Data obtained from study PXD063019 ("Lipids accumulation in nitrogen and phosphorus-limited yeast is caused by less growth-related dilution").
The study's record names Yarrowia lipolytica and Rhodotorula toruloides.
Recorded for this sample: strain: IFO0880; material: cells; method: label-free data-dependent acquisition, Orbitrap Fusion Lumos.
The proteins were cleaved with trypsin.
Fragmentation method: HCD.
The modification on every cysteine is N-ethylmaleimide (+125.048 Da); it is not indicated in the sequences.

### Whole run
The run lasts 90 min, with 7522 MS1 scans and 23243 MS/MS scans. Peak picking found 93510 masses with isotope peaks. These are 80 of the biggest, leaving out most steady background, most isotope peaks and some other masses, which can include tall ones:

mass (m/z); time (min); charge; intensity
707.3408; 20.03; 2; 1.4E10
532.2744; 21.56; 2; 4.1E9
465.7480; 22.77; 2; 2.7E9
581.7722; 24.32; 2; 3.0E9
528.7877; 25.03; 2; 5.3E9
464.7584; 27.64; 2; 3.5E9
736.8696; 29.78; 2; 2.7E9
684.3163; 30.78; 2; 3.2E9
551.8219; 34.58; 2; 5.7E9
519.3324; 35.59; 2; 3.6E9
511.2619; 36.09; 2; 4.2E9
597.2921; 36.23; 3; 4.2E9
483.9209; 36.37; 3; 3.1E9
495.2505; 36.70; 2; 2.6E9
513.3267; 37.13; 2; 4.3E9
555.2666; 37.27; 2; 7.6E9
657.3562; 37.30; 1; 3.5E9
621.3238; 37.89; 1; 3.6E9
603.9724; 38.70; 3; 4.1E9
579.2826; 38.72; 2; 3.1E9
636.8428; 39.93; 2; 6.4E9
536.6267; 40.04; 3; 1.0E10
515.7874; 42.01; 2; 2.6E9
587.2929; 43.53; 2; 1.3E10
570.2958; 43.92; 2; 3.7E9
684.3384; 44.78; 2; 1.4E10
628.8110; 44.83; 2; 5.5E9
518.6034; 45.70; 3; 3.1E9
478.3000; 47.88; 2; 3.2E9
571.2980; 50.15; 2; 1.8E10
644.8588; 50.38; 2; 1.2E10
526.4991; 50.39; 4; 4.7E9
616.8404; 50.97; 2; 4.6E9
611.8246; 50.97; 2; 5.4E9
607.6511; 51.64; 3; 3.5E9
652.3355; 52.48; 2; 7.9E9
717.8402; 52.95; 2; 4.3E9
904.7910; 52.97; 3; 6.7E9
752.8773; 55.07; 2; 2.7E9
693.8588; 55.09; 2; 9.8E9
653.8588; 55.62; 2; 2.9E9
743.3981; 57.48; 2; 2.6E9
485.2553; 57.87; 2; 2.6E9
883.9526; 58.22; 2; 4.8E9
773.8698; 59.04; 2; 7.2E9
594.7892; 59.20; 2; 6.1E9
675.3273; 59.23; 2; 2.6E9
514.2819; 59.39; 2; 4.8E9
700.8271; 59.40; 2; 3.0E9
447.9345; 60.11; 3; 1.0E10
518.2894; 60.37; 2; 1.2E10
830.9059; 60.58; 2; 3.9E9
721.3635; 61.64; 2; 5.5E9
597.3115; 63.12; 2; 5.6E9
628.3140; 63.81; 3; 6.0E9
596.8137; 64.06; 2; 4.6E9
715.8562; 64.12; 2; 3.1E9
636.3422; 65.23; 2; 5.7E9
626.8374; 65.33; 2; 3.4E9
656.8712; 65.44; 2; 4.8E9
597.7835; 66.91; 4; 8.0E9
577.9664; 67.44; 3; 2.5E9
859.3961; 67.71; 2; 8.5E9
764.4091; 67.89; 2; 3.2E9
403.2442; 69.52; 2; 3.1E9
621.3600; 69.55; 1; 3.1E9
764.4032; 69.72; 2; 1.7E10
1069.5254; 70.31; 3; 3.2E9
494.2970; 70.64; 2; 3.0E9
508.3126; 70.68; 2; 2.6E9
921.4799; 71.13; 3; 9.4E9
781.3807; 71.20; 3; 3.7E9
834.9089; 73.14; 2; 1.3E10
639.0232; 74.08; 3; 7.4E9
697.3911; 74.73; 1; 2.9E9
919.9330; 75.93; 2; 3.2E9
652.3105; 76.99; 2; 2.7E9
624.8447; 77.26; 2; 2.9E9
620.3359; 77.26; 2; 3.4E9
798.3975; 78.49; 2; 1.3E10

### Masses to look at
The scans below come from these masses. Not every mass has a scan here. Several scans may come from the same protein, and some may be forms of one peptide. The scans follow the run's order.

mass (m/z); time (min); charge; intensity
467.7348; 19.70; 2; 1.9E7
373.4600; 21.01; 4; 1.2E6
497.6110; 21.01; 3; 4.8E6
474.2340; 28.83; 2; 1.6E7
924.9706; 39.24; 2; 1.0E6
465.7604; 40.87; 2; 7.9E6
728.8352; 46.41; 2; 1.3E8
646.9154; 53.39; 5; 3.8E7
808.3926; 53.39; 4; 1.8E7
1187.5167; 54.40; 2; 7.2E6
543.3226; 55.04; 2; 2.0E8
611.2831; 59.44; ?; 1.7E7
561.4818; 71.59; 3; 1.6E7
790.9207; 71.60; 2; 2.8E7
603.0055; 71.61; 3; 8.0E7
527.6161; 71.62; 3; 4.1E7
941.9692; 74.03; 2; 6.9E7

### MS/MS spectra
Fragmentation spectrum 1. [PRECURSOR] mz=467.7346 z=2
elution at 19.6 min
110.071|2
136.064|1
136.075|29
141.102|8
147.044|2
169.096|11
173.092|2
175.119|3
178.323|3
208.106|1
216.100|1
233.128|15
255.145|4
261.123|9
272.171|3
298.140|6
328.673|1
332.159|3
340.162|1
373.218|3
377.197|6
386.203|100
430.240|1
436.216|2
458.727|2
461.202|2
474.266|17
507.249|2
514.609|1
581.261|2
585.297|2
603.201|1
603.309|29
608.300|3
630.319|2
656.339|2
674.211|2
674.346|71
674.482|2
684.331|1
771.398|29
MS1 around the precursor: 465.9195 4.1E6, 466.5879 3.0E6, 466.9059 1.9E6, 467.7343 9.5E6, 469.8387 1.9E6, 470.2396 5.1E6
Annotation:
y1 175.119
y2 272.171
y3 373.218
y4 474.266
y5 603.309
y6 674.346
y7 771.398
y7^2 386.203
b2 261.123
b3 332.159
b4 461.202
y2-NH3 255.145
y5-H2O 585.297
y6-H2O 656.339
y6-H2O^2 328.673
y7-H2O^2 377.197
a2 233.128
prec-H2O^2 458.727
PA-CO internal 141.102
PA internal 169.096
PAE internal 298.140
immonium Y 136.075
Best candidate: YPAETTPR
Chance of being right: 0.99
Runners-up: none

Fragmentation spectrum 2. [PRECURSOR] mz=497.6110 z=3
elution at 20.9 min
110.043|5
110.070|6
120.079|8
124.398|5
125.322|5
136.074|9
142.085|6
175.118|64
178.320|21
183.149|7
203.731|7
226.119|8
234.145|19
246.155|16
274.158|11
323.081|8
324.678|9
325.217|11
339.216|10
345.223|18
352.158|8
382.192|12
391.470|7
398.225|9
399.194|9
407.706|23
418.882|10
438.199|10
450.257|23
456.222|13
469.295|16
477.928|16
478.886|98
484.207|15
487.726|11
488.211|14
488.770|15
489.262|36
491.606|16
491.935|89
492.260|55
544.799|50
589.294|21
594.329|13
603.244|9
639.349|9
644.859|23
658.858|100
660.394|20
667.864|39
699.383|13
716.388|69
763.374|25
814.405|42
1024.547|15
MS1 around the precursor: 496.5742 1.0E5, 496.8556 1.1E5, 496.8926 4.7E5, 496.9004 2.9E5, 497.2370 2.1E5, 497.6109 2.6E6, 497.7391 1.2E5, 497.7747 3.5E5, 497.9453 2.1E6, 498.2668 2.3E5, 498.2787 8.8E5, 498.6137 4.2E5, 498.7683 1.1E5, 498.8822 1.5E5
Annotation:
y1 175.118
y5 589.294
y7 814.405
y7^2 407.706
y9 1024.547
y11^2 639.349
y12^2 667.864
b4^2 234.145
b6^2 339.216
b10^2 544.799
b11^2 594.329
b12^2 658.858
y7-NH3^2 399.194
b4-NH3 450.257
b5-NH3^2 274.158
b6-NH3 660.394
prec-H2O^3 491.606
prec-NH3^3 491.935
PQ internal 226.119
Best candidate: RGPRPLPQGEVER
Chance of being right: 0.99
Runners-up: none

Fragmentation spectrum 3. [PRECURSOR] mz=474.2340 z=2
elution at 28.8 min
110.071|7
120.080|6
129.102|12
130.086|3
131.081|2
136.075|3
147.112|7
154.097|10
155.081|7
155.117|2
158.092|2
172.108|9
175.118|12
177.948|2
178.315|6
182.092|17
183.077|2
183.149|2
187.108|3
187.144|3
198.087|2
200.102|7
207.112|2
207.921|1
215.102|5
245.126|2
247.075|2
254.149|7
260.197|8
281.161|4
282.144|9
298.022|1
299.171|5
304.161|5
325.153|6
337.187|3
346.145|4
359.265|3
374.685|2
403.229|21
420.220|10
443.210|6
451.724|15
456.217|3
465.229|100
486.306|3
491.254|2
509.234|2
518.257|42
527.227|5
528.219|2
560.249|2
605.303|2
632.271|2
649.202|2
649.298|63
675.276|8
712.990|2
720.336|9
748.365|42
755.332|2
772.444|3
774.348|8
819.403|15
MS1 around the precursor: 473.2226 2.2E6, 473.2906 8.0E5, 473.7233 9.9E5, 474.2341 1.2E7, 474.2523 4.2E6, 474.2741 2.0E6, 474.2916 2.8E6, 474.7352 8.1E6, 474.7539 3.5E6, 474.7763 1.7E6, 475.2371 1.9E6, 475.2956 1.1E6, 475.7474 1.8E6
Annotation:
y1 175.118
y2 304.161
y3 403.229
y4 518.257
y5 649.298
y5^2 325.153
y6 748.365
y6^2 374.685
y7 819.403
b2 200.102
b3 299.171
y1-NH3 158.092
y5-NH3 632.271
b2-H2O 182.092
b2-NH3 183.077
b3-H2O 281.161
b3-NH3 282.144
b5-H2O 527.227
b7-H2O 755.332
a2 172.108
prec-H2O^2 465.229
DV-CO internal 187.108
DV internal 215.102
MD internal 247.075
VMD internal 346.145
Best candidate: QAVMDVER
Chance of being right: 0.99
Runners-up: none

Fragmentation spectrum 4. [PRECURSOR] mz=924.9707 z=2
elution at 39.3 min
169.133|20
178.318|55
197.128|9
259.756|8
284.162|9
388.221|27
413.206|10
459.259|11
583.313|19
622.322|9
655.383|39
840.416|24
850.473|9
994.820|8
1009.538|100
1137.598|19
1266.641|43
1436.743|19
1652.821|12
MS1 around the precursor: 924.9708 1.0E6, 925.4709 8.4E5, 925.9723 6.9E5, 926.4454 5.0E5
Annotation:
y4 388.221
y5 459.259
y7 655.383
y10 1009.538
y11 1137.598
y12 1266.641
y14 1436.743
y16 1652.821
b2 197.128
b3 284.162
b4 413.206
b6 583.313
b8 840.416
a2 169.133
PEQPVA internal 622.322
Best candidate: PVSEGIEQPEQPVAGPSK
Chance of being right: 0.99
Runners-up: none

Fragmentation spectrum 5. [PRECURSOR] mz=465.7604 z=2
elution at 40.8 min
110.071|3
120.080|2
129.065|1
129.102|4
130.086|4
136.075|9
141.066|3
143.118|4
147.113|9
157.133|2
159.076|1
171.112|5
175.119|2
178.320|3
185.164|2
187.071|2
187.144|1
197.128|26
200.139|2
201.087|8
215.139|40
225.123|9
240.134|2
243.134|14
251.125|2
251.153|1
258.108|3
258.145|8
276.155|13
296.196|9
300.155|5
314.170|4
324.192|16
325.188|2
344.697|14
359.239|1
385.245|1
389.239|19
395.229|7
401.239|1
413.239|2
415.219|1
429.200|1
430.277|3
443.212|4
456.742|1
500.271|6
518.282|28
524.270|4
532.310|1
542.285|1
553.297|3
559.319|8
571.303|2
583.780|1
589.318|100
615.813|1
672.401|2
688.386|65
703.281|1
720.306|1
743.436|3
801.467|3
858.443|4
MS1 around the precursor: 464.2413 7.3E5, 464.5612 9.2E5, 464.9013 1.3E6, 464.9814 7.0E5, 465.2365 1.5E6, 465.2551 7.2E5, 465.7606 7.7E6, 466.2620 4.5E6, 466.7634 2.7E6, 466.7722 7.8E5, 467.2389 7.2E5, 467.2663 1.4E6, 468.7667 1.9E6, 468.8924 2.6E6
Annotation:
y1 147.113
y2 276.155
y3 389.239
y4 518.282
y5 589.318
y6 688.386
y6^2 344.697
y7 801.467
y7^2 401.239
b2 243.134
b4 413.239
b5 542.285
y1-H2O 129.102
y1-NH3 130.086
y2-H2O 258.145
y4-H2O 500.271
y5-H2O 571.303
b2-H2O 225.123
b3-H2O 324.192
b4-H2O 395.229
b5-H2O 524.270
a2 215.139
a4 385.245
VA-CO internal 143.118
VA internal 171.112
AE internal 201.087
VAE internal 300.155
AEI internal 314.170
AEIE internal 443.212
Best candidate: ELVAEIEK
Chance of being right: 0.99
Runners-up: none

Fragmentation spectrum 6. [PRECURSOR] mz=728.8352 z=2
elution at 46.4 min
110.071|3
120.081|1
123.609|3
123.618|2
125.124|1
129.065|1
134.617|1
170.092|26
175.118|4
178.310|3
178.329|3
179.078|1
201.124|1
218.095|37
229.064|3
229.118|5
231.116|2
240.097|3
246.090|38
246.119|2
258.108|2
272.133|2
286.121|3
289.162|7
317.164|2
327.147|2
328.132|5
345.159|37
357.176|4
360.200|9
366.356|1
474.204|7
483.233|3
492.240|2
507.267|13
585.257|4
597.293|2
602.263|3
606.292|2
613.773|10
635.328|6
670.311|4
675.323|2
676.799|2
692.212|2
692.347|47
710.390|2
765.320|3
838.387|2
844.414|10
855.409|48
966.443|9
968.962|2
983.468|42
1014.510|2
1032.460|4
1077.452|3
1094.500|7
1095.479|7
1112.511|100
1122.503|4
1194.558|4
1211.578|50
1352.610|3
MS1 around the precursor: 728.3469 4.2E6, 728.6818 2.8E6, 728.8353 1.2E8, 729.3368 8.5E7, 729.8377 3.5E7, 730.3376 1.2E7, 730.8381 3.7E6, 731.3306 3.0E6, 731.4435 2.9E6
Annotation:
y1 175.118
y2 289.162
y3 360.200
y4 507.267
y5 635.328
y6 692.347
y7 855.409
y8 983.468
y8^2 492.240
y9 1112.511
y10 1211.578
y10^2 606.292
b2 246.090
b3 345.159
b4 474.204
b5 602.263
b6 765.320
y2-NH3 272.133
y6-NH3 675.323
y7-NH3 838.387
y8-NH3 966.443
y9-H2O 1094.500
y9-NH3 1095.479
y10-NH3 1194.558
y10-H2O^2 597.293
b2-NH3 229.064
b3-H2O 327.147
b3-NH3 328.132
a2 218.095
a3 317.164
VE-CO internal 201.124
VE internal 229.118
MV internal 231.116
EQ-H2O internal 240.097
EQ internal 258.108
VEQ internal 357.176
immonium F 120.081
Best candidate: NMVEQYGQFANR
Chance of being right: 0.99
Runners-up: none

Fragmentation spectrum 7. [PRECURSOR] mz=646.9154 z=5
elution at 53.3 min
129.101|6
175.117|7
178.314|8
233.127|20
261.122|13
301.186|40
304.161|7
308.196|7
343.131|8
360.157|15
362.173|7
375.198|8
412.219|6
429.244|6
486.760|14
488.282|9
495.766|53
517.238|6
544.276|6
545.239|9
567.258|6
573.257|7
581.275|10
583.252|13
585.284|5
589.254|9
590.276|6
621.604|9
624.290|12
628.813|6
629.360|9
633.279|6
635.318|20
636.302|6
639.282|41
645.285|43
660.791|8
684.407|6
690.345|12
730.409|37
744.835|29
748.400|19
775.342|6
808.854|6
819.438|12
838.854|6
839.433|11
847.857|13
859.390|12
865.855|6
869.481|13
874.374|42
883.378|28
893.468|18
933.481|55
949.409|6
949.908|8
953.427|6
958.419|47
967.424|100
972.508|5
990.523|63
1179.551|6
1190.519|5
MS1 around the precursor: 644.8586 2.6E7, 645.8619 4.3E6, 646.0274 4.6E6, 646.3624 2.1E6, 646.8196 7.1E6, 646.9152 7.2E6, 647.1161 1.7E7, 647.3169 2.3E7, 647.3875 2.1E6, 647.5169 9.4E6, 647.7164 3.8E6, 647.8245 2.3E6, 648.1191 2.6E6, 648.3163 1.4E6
Annotation:
y3 301.186
y4 429.244
y6 629.360
y7 730.409
y8 893.468
y9 990.523
y9^2 495.766
b15^2 847.857
b16^2 883.378
b16^3 589.254
b17^3 621.604
b18^2 967.424
b18^3 645.285
y1-H2O 129.101
y4-NH3 412.219
y9-H2O 972.508
y9-H2O^2 486.760
b15-H2O^2 838.854
b16-H2O^2 874.374
b18-H2O^2 958.419
PY-CO internal 233.127
PY internal 261.122
PPL internal 308.196
PYT internal 362.173
PYTSLQ internal 690.345
Best candidate: ESTQGSFRPEDDHHAAPAPPLPYTSLQPGK
Chance of being right: 0.90
Runners-up: none

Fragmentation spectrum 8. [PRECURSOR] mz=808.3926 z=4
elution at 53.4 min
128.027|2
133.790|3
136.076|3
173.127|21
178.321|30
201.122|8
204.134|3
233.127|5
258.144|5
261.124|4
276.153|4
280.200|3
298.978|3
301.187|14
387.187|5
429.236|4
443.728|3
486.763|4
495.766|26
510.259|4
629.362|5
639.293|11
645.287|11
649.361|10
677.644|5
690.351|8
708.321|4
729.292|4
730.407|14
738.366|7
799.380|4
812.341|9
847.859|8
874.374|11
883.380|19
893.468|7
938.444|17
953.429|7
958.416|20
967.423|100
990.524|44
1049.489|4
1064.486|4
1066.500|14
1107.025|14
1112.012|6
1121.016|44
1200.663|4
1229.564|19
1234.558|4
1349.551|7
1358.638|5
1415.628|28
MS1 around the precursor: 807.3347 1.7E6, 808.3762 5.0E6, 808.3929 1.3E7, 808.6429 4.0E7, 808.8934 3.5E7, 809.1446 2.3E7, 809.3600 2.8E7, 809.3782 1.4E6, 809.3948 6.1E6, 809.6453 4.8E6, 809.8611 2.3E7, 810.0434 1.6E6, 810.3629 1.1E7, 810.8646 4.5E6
The same neutral mass as scan 7, at another charge and at about the same time. Shared peaks include scan 7's b18^2, b18^3, y3, y6, y7, y8, y9 and y9^2.
Annotation:
y2 204.134
y3 301.187
y6 629.362
y7 730.407
y8 893.468
y9 990.524
y9^2 495.766
y11 1200.663
y12^2 649.361
b12 1349.551
b14^2 812.341
b15^2 847.859
b16^2 883.380
b18^2 967.423
b18^3 645.287
b21^2 1121.016
y9-H2O^2 486.763
b16-H2O^2 874.374
b18-H2O^2 958.416
b21-H2O^2 1112.012
SL-CO internal 173.127
SL internal 201.122
PY-CO internal 233.127
PY internal 261.124
immonium Y 136.076
Best candidate: ESTQGSFRPEDDHHAAPAPPLPYTSLQPGK
Chance of being right: 0.90
Runners-up: none

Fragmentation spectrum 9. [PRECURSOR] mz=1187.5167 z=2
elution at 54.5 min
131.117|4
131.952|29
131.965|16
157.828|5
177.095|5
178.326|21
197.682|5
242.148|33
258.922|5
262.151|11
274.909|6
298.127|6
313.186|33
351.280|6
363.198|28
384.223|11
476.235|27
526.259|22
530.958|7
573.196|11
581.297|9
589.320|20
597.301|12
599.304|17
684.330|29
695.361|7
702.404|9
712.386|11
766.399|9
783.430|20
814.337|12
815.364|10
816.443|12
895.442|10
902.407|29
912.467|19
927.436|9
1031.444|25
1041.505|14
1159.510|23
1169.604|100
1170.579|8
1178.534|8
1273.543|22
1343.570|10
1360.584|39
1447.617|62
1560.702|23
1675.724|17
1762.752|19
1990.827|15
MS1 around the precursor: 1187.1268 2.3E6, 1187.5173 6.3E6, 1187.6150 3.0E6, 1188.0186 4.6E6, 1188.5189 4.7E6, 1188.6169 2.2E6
Annotation:
y2 262.151
y3 363.198
y4 526.259
y5 597.301
y6 684.330
y7 815.364
y8 902.407
y9 1031.444
y10 1159.510
y11 1273.543
y12 1360.584
y13 1447.617
y14 1560.702
y15 1675.724
y16 1762.752
y17 1990.827
b2 242.148
b3 313.186
b4 384.223
b7 814.337
b8 927.436
b12 1343.570
prec-H2O^2 1178.534
Best candidate: LQAACSDLSSNQESMSAYTSR
Chance of being right: 0.99
Runners-up: none

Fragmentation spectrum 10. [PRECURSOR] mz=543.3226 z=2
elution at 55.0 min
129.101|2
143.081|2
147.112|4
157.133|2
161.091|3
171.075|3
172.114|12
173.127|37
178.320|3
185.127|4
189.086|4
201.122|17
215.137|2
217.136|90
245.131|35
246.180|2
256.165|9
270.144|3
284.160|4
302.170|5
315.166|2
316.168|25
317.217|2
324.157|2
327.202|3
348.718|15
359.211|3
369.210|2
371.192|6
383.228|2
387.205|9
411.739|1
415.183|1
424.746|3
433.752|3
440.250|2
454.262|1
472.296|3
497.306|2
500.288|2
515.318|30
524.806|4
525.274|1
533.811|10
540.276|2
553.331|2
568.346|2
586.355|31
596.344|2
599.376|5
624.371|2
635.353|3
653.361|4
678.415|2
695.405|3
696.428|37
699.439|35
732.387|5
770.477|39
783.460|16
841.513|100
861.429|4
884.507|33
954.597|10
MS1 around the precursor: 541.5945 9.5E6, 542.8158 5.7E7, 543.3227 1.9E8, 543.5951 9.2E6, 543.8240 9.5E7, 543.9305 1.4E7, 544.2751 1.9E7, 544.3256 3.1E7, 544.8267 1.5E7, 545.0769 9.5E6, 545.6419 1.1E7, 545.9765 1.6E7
Annotation:
y1 147.112
y2 246.180
y3 317.217
y5 515.318
y6 586.355
y7 699.439
y8 770.477
y9 841.513
y10 954.597
b2 245.131
b3 316.168
b4 387.205
b5 500.288
y1-H2O 129.101
y5-H2O 497.306
y6-H2O 568.346
a2 217.136
a4 359.211
a5 472.296
AA internal 143.081
LA-CO internal 157.133
LA internal 185.127
LAA internal 256.165
APT internal 270.144
AALA internal 327.202
PTAV internal 369.210
LAPT internal 383.228
Best candidate: MLAALAPTAVK
Chance of being right: 0.99
Runners-up: none

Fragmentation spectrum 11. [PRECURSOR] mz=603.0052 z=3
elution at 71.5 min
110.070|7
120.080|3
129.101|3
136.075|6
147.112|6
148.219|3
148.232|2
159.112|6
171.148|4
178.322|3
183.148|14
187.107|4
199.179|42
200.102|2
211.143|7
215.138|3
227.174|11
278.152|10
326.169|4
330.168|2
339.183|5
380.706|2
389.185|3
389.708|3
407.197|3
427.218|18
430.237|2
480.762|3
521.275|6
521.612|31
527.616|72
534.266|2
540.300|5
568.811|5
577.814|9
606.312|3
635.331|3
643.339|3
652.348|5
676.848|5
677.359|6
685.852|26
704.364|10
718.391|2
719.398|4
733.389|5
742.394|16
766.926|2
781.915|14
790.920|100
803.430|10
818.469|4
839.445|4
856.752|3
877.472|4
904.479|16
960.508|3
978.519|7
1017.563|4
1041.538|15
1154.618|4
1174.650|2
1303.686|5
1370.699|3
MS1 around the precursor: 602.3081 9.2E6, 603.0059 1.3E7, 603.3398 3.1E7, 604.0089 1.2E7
Annotation:
y1 147.112
y2 278.152
y3 407.197
y6 704.364
y7 803.430
y8 904.479
y9 1041.538
y9^2 521.275
y10 1154.618
y10^2 577.814
y11^2 635.331
y12 1370.699
y12^2 685.852
y13^2 742.394
y14^2 790.920
y14^3 527.616
b2 227.174
y1-H2O 129.101
y3-H2O 389.185
y10-H2O^2 568.811
y12-H2O^2 676.848
y13-H2O^2 733.389
y14-H2O^2 781.915
a2 199.179
IP-CO internal 183.148
IP internal 211.143
LT internal 215.138
PVE internal 326.169
LTD internal 330.168
PLTD internal 427.218
PLTDI internal 540.300
PLTDIH internal 677.359
immonium H 110.070
Best candidate: LIPLTDIHTVTPVEMK
Chance of being right: 0.99
Runners-up: none

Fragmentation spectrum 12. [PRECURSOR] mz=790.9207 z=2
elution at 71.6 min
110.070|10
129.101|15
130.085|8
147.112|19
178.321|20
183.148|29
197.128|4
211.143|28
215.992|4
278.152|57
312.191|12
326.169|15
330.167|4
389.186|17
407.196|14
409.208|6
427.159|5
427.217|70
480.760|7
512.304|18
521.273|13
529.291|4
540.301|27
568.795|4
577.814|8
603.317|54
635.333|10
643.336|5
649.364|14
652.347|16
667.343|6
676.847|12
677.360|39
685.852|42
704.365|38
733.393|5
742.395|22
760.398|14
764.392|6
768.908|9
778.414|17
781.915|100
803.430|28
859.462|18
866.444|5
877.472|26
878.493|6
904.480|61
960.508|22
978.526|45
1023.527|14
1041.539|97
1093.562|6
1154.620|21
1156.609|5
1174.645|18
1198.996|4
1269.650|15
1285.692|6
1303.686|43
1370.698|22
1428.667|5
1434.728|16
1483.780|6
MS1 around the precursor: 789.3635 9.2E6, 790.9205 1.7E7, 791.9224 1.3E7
Compared with scan 11, this peptide measures about 226.17 Da lighter. The two peak together, so the shorter may have broken off the longer in the ion source. Shared peaks include that scan's y9, y9^2, y10, y10^2, y11^2, y12, y12^2 and y13^2.
Annotation:
y1 147.112
y2 278.152
y3 407.196
y5 603.317
y6 704.365
y7 803.430
y8 904.480
y9 1041.539
y9^2 521.273
y10 1154.620
y10^2 577.814
y11 1269.650
y11^2 635.333
y12 1370.698
y12^2 685.852
y13 1483.780
y13^2 742.395
b2 211.143
b3 312.191
b4 427.217
b5 540.301
b6 677.360
b7 778.414
b8 877.472
b9 978.526
b11 1174.645
b12 1303.686
b12^2 652.347
b13 1434.728
y1-H2O 129.101
y1-NH3 130.085
y3-H2O 389.186
y9-H2O 1023.527
y12-H2O^2 676.847
y13-H2O^2 733.393
b4-H2O 409.208
b7-H2O 760.398
b8-H2O 859.462
b9-H2O 960.508
b9-H2O^2 480.760
b10-H2O^2 529.291
b12-H2O^2 643.336
a2 183.148
a5 512.304
a6 649.364
prec-H2O^2 781.915
PV internal 197.128
PVE internal 326.169
LTD internal 330.167
immonium H 110.070
Best candidate: PLTDIHTVTPVEMK
Chance of being right: 0.99
Runners-up: none

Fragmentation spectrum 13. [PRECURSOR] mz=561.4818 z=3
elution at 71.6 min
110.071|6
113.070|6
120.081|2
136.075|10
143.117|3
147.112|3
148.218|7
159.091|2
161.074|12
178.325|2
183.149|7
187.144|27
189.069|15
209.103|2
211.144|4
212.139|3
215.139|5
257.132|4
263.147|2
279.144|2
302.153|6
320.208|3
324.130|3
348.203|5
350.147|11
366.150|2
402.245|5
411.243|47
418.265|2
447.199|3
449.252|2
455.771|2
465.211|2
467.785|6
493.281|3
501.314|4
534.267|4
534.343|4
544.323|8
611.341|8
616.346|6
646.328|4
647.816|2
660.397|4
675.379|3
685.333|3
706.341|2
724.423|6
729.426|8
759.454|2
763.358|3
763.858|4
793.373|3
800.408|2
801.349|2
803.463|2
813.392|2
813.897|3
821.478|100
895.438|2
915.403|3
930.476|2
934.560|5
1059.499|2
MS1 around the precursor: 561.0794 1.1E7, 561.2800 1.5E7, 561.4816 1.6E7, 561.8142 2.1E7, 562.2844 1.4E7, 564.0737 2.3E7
Annotation: no ion series assigned
Best candidate: none found
Some peaks fit a peptide that may have been co-isolated: GMIPLSTYLK, charge 2, m/z 561.81; its peaks: y1 147.112, b2 189.069, b3 302.153, y5 611.341, y6 724.423, y7 821.478, y8 934.560

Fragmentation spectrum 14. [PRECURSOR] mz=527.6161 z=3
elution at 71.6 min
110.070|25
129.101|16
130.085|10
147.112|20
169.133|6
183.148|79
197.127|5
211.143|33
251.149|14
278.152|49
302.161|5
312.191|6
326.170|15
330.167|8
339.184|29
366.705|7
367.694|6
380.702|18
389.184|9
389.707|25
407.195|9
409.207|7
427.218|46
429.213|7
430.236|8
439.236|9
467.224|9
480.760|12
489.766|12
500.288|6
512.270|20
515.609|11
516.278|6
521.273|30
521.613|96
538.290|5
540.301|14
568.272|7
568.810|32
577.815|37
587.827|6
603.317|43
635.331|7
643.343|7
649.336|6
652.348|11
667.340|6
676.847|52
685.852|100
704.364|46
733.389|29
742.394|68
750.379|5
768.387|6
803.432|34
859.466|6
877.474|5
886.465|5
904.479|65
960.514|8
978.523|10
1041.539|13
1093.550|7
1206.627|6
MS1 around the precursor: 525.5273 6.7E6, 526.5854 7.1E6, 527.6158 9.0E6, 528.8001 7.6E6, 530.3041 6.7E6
The same neutral mass as scan 12, in a different charge state and at about the same time. Recurring here: scan 12's y7, y8, y9, y9^2, y10^2, y11^2, y12^2 and y13^2.
Annotation:
y1 147.112
y2 278.152
y3 407.195
y5 603.317
y5^2 302.161
y6 704.364
y7 803.432
y8 904.479
y9 1041.539
y9^2 521.273
y10^2 577.815
y11^2 635.331
y12^2 685.852
y13^2 742.394
b2 211.143
b3 312.191
b4 427.218
b5 540.301
b6^2 339.184
b7^2 389.707
b8 877.474
b9 978.523
b9^2 489.766
b10^2 538.290
b11^2 587.827
b12^2 652.348
y1-H2O 129.101
y1-NH3 130.085
y3-H2O 389.184
y8-H2O 886.465
y9-H2O^2 512.270
y10-H2O^2 568.810
y12-H2O^2 676.847
y13-H2O^2 733.389
b4-H2O 409.207
b7-H2O^2 380.702
b8-H2O 859.466
b8-H2O^2 430.236
b9-H2O 960.514
b9-H2O^2 480.760
b12-H2O^2 643.343
a2 183.148
prec-H2O^3 521.613
PV-CO internal 169.133
PV internal 197.127
IH internal 251.149
PVE internal 326.170
LTD internal 330.167
TDIH internal 467.224
immonium H 110.070
Best candidate: PLTDIHTVTPVEMK
Chance of being right: 0.99
Runners-up: none

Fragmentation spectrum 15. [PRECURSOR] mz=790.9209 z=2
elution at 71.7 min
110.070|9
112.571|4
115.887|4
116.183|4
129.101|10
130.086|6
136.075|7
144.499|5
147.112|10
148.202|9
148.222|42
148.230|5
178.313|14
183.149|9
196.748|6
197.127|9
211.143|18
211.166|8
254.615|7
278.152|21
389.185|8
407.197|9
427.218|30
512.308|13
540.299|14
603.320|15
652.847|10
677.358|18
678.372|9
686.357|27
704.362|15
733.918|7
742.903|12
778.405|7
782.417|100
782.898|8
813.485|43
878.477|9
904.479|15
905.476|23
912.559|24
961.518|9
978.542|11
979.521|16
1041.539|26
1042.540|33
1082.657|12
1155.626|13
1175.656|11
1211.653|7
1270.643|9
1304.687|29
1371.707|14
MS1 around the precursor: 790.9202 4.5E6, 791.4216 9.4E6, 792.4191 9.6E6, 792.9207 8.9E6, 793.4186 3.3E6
The same precursor as scan 12 and at about the same time. Recurring here: scan 12's b7, y1, y2, y3, y5, y6, y8 and y9.
Annotation:
y1 147.112
y2 278.152
y3 407.197
y5 603.320
y6 704.362
y8 904.479
y9 1041.539
b2 211.143
b4 427.218
b5 540.299
b6 677.358
b7 778.405
y1-H2O 129.101
y1-NH3 130.086
y3-H2O 389.185
y6-H2O 686.357
a2 183.149
a5 512.308
PV internal 197.127
immonium H 110.070
y9 isotope 1042.540
Best candidate: PLTDIHTVTPVEMK
Chance of being right: 0.99
Runners-up: none

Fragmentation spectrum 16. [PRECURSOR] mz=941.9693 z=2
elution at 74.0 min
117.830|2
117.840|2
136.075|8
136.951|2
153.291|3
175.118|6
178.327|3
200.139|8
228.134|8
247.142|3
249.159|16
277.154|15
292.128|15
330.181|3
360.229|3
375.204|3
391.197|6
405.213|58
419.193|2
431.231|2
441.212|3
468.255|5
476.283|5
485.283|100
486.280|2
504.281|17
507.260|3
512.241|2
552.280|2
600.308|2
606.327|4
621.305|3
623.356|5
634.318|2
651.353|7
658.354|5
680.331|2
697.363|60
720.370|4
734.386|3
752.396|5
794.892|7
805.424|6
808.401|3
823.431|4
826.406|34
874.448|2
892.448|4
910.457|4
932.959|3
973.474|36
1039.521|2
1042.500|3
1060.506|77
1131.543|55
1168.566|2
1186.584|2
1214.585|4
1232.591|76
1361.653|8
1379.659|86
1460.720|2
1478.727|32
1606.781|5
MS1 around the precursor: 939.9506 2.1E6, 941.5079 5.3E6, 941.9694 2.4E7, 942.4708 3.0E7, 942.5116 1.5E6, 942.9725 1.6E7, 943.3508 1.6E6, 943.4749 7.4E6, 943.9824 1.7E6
Annotation:
y1 175.118
y4 485.283
y5 600.308
y6 697.363
y7 826.406
y8 973.474
y9 1060.506
y10 1131.543
y11 1232.591
y12 1379.659
y13 1478.727
y14 1606.781
b2 277.154
b3 405.213
b4 504.281
b5 651.353
b6 752.396
b7 823.431
b10 1186.584
y4-NH3 468.255
y6-NH3 680.331
y7-H2O 808.401
y9-H2O 1042.500
y11-H2O 1214.585
y12-H2O 1361.653
y13-H2O 1460.720
y14-H2O^2 794.892
b5-NH3 634.318
b6-H2O 734.386
b7-H2O 805.424
b8-H2O 892.448
b9-H2O 1039.521
b10-H2O 1168.566
a2 249.159
a4 476.283
a5 623.356
prec-H2O^2 932.959
QV-CO internal 200.139
QV internal 228.134
VF internal 247.142
YQ internal 292.128
QVF internal 375.204
YQV internal 391.197
immonium Y 136.075
Best candidate: LYQVFTASFEPDPNVR
Chance of being right: 0.99
Runners-up: none

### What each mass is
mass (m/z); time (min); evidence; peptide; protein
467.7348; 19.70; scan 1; YPAETTPR; RHTO0S03e05864g1_1 (A0A061AM36)
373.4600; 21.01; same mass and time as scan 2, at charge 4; RGPRPLPQGEVER; Zn(2)-C6 fungal-type domain-containing protein (A0A2T0AE02)
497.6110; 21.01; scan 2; RGPRPLPQGEVER; Zn(2)-C6 fungal-type domain-containing protein (A0A2T0AE02)
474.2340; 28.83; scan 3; QAVMDVER; BY PROTMAP: gi|342319120|gb|EGU11071.1| PH domain-containing protein [Rhodotorula glutinis ATCC 204091] (A0A0K3CA95)
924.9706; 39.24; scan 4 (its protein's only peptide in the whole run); PVSEGIEQPEQPVAGPSK; PSD1 (rests on one peptide)
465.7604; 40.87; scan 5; ELVAEIEK; RHTO0S03e05864g1_1 (A0A061AM36)
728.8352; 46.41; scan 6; NMVEQYGQFANR; RHTO0S03e05864g1_1 (A0A061AM36)
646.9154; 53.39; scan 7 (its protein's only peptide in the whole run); ESTQGSFRPEDDHHAAPAPPLPYTSLQPGK; RHTO0S08e04522g1_1 (A0A061B749) (rests on one peptide)
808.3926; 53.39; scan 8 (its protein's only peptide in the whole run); ESTQGSFRPEDDHHAAPAPPLPYTSLQPGK; RHTO0S08e04522g1_1 (A0A061B749) (rests on one peptide)
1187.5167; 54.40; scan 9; LQAACSDLSSNQESMSAYTSR; Zn(2)-C6 fungal-type domain-containing protein (A0A2T0AE02)
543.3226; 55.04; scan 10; MLAALAPTAVK; RHTO0S03e05864g1_1 (A0A061AM36)
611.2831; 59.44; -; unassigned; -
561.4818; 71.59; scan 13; unassigned; -
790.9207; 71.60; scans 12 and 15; PLTDIHTVTPVEMK; BY PROTMAP: gi|342319120|gb|EGU11071.1| PH domain-containing protein [Rhodotorula glutinis ATCC 204091] (A0A0K3CA95)
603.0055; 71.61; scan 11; LIPLTDIHTVTPVEMK; BY PROTMAP: gi|342319120|gb|EGU11071.1| PH domain-containing protein [Rhodotorula glutinis ATCC 204091] (A0A0K3CA95)
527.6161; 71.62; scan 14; PLTDIHTVTPVEMK; BY PROTMAP: gi|342319120|gb|EGU11071.1| PH domain-containing protein [Rhodotorula glutinis ATCC 204091] (A0A0K3CA95)
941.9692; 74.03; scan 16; LYQVFTASFEPDPNVR; RHTO0S03e05864g1_1 (A0A061AM36)

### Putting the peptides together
- Scans 1, 5, 6, 10 and 16: 5 peptides of RHTO0S03e05864g1_1 (RHTO0S_03e05864g, A0A061AM36). These scans cover residues 6-21, 310-321, 456-463, 471-481 and 672-679 of its 1078 residues.
- Scans 2 and 9: 2 peptides of Zn(2)-C6 fungal-type domain-containing protein (AAT19DRAFT_13257, A0A2T0AE02). These scans cover residues 329-341 and 563-583 of its 735 residues.
- Scans 3, 11, 12, 14 and 15: 3 peptides of BY PROTMAP: gi|342319120|gb|EGU11071.1| PH domain-containing protein [Rhodotorula glutinis ATCC 204091] (FGENESH: predicted gene_3.80, A0A0K3CA95). These scans cover residues 237-252 and 760-767 of its 1185 residues.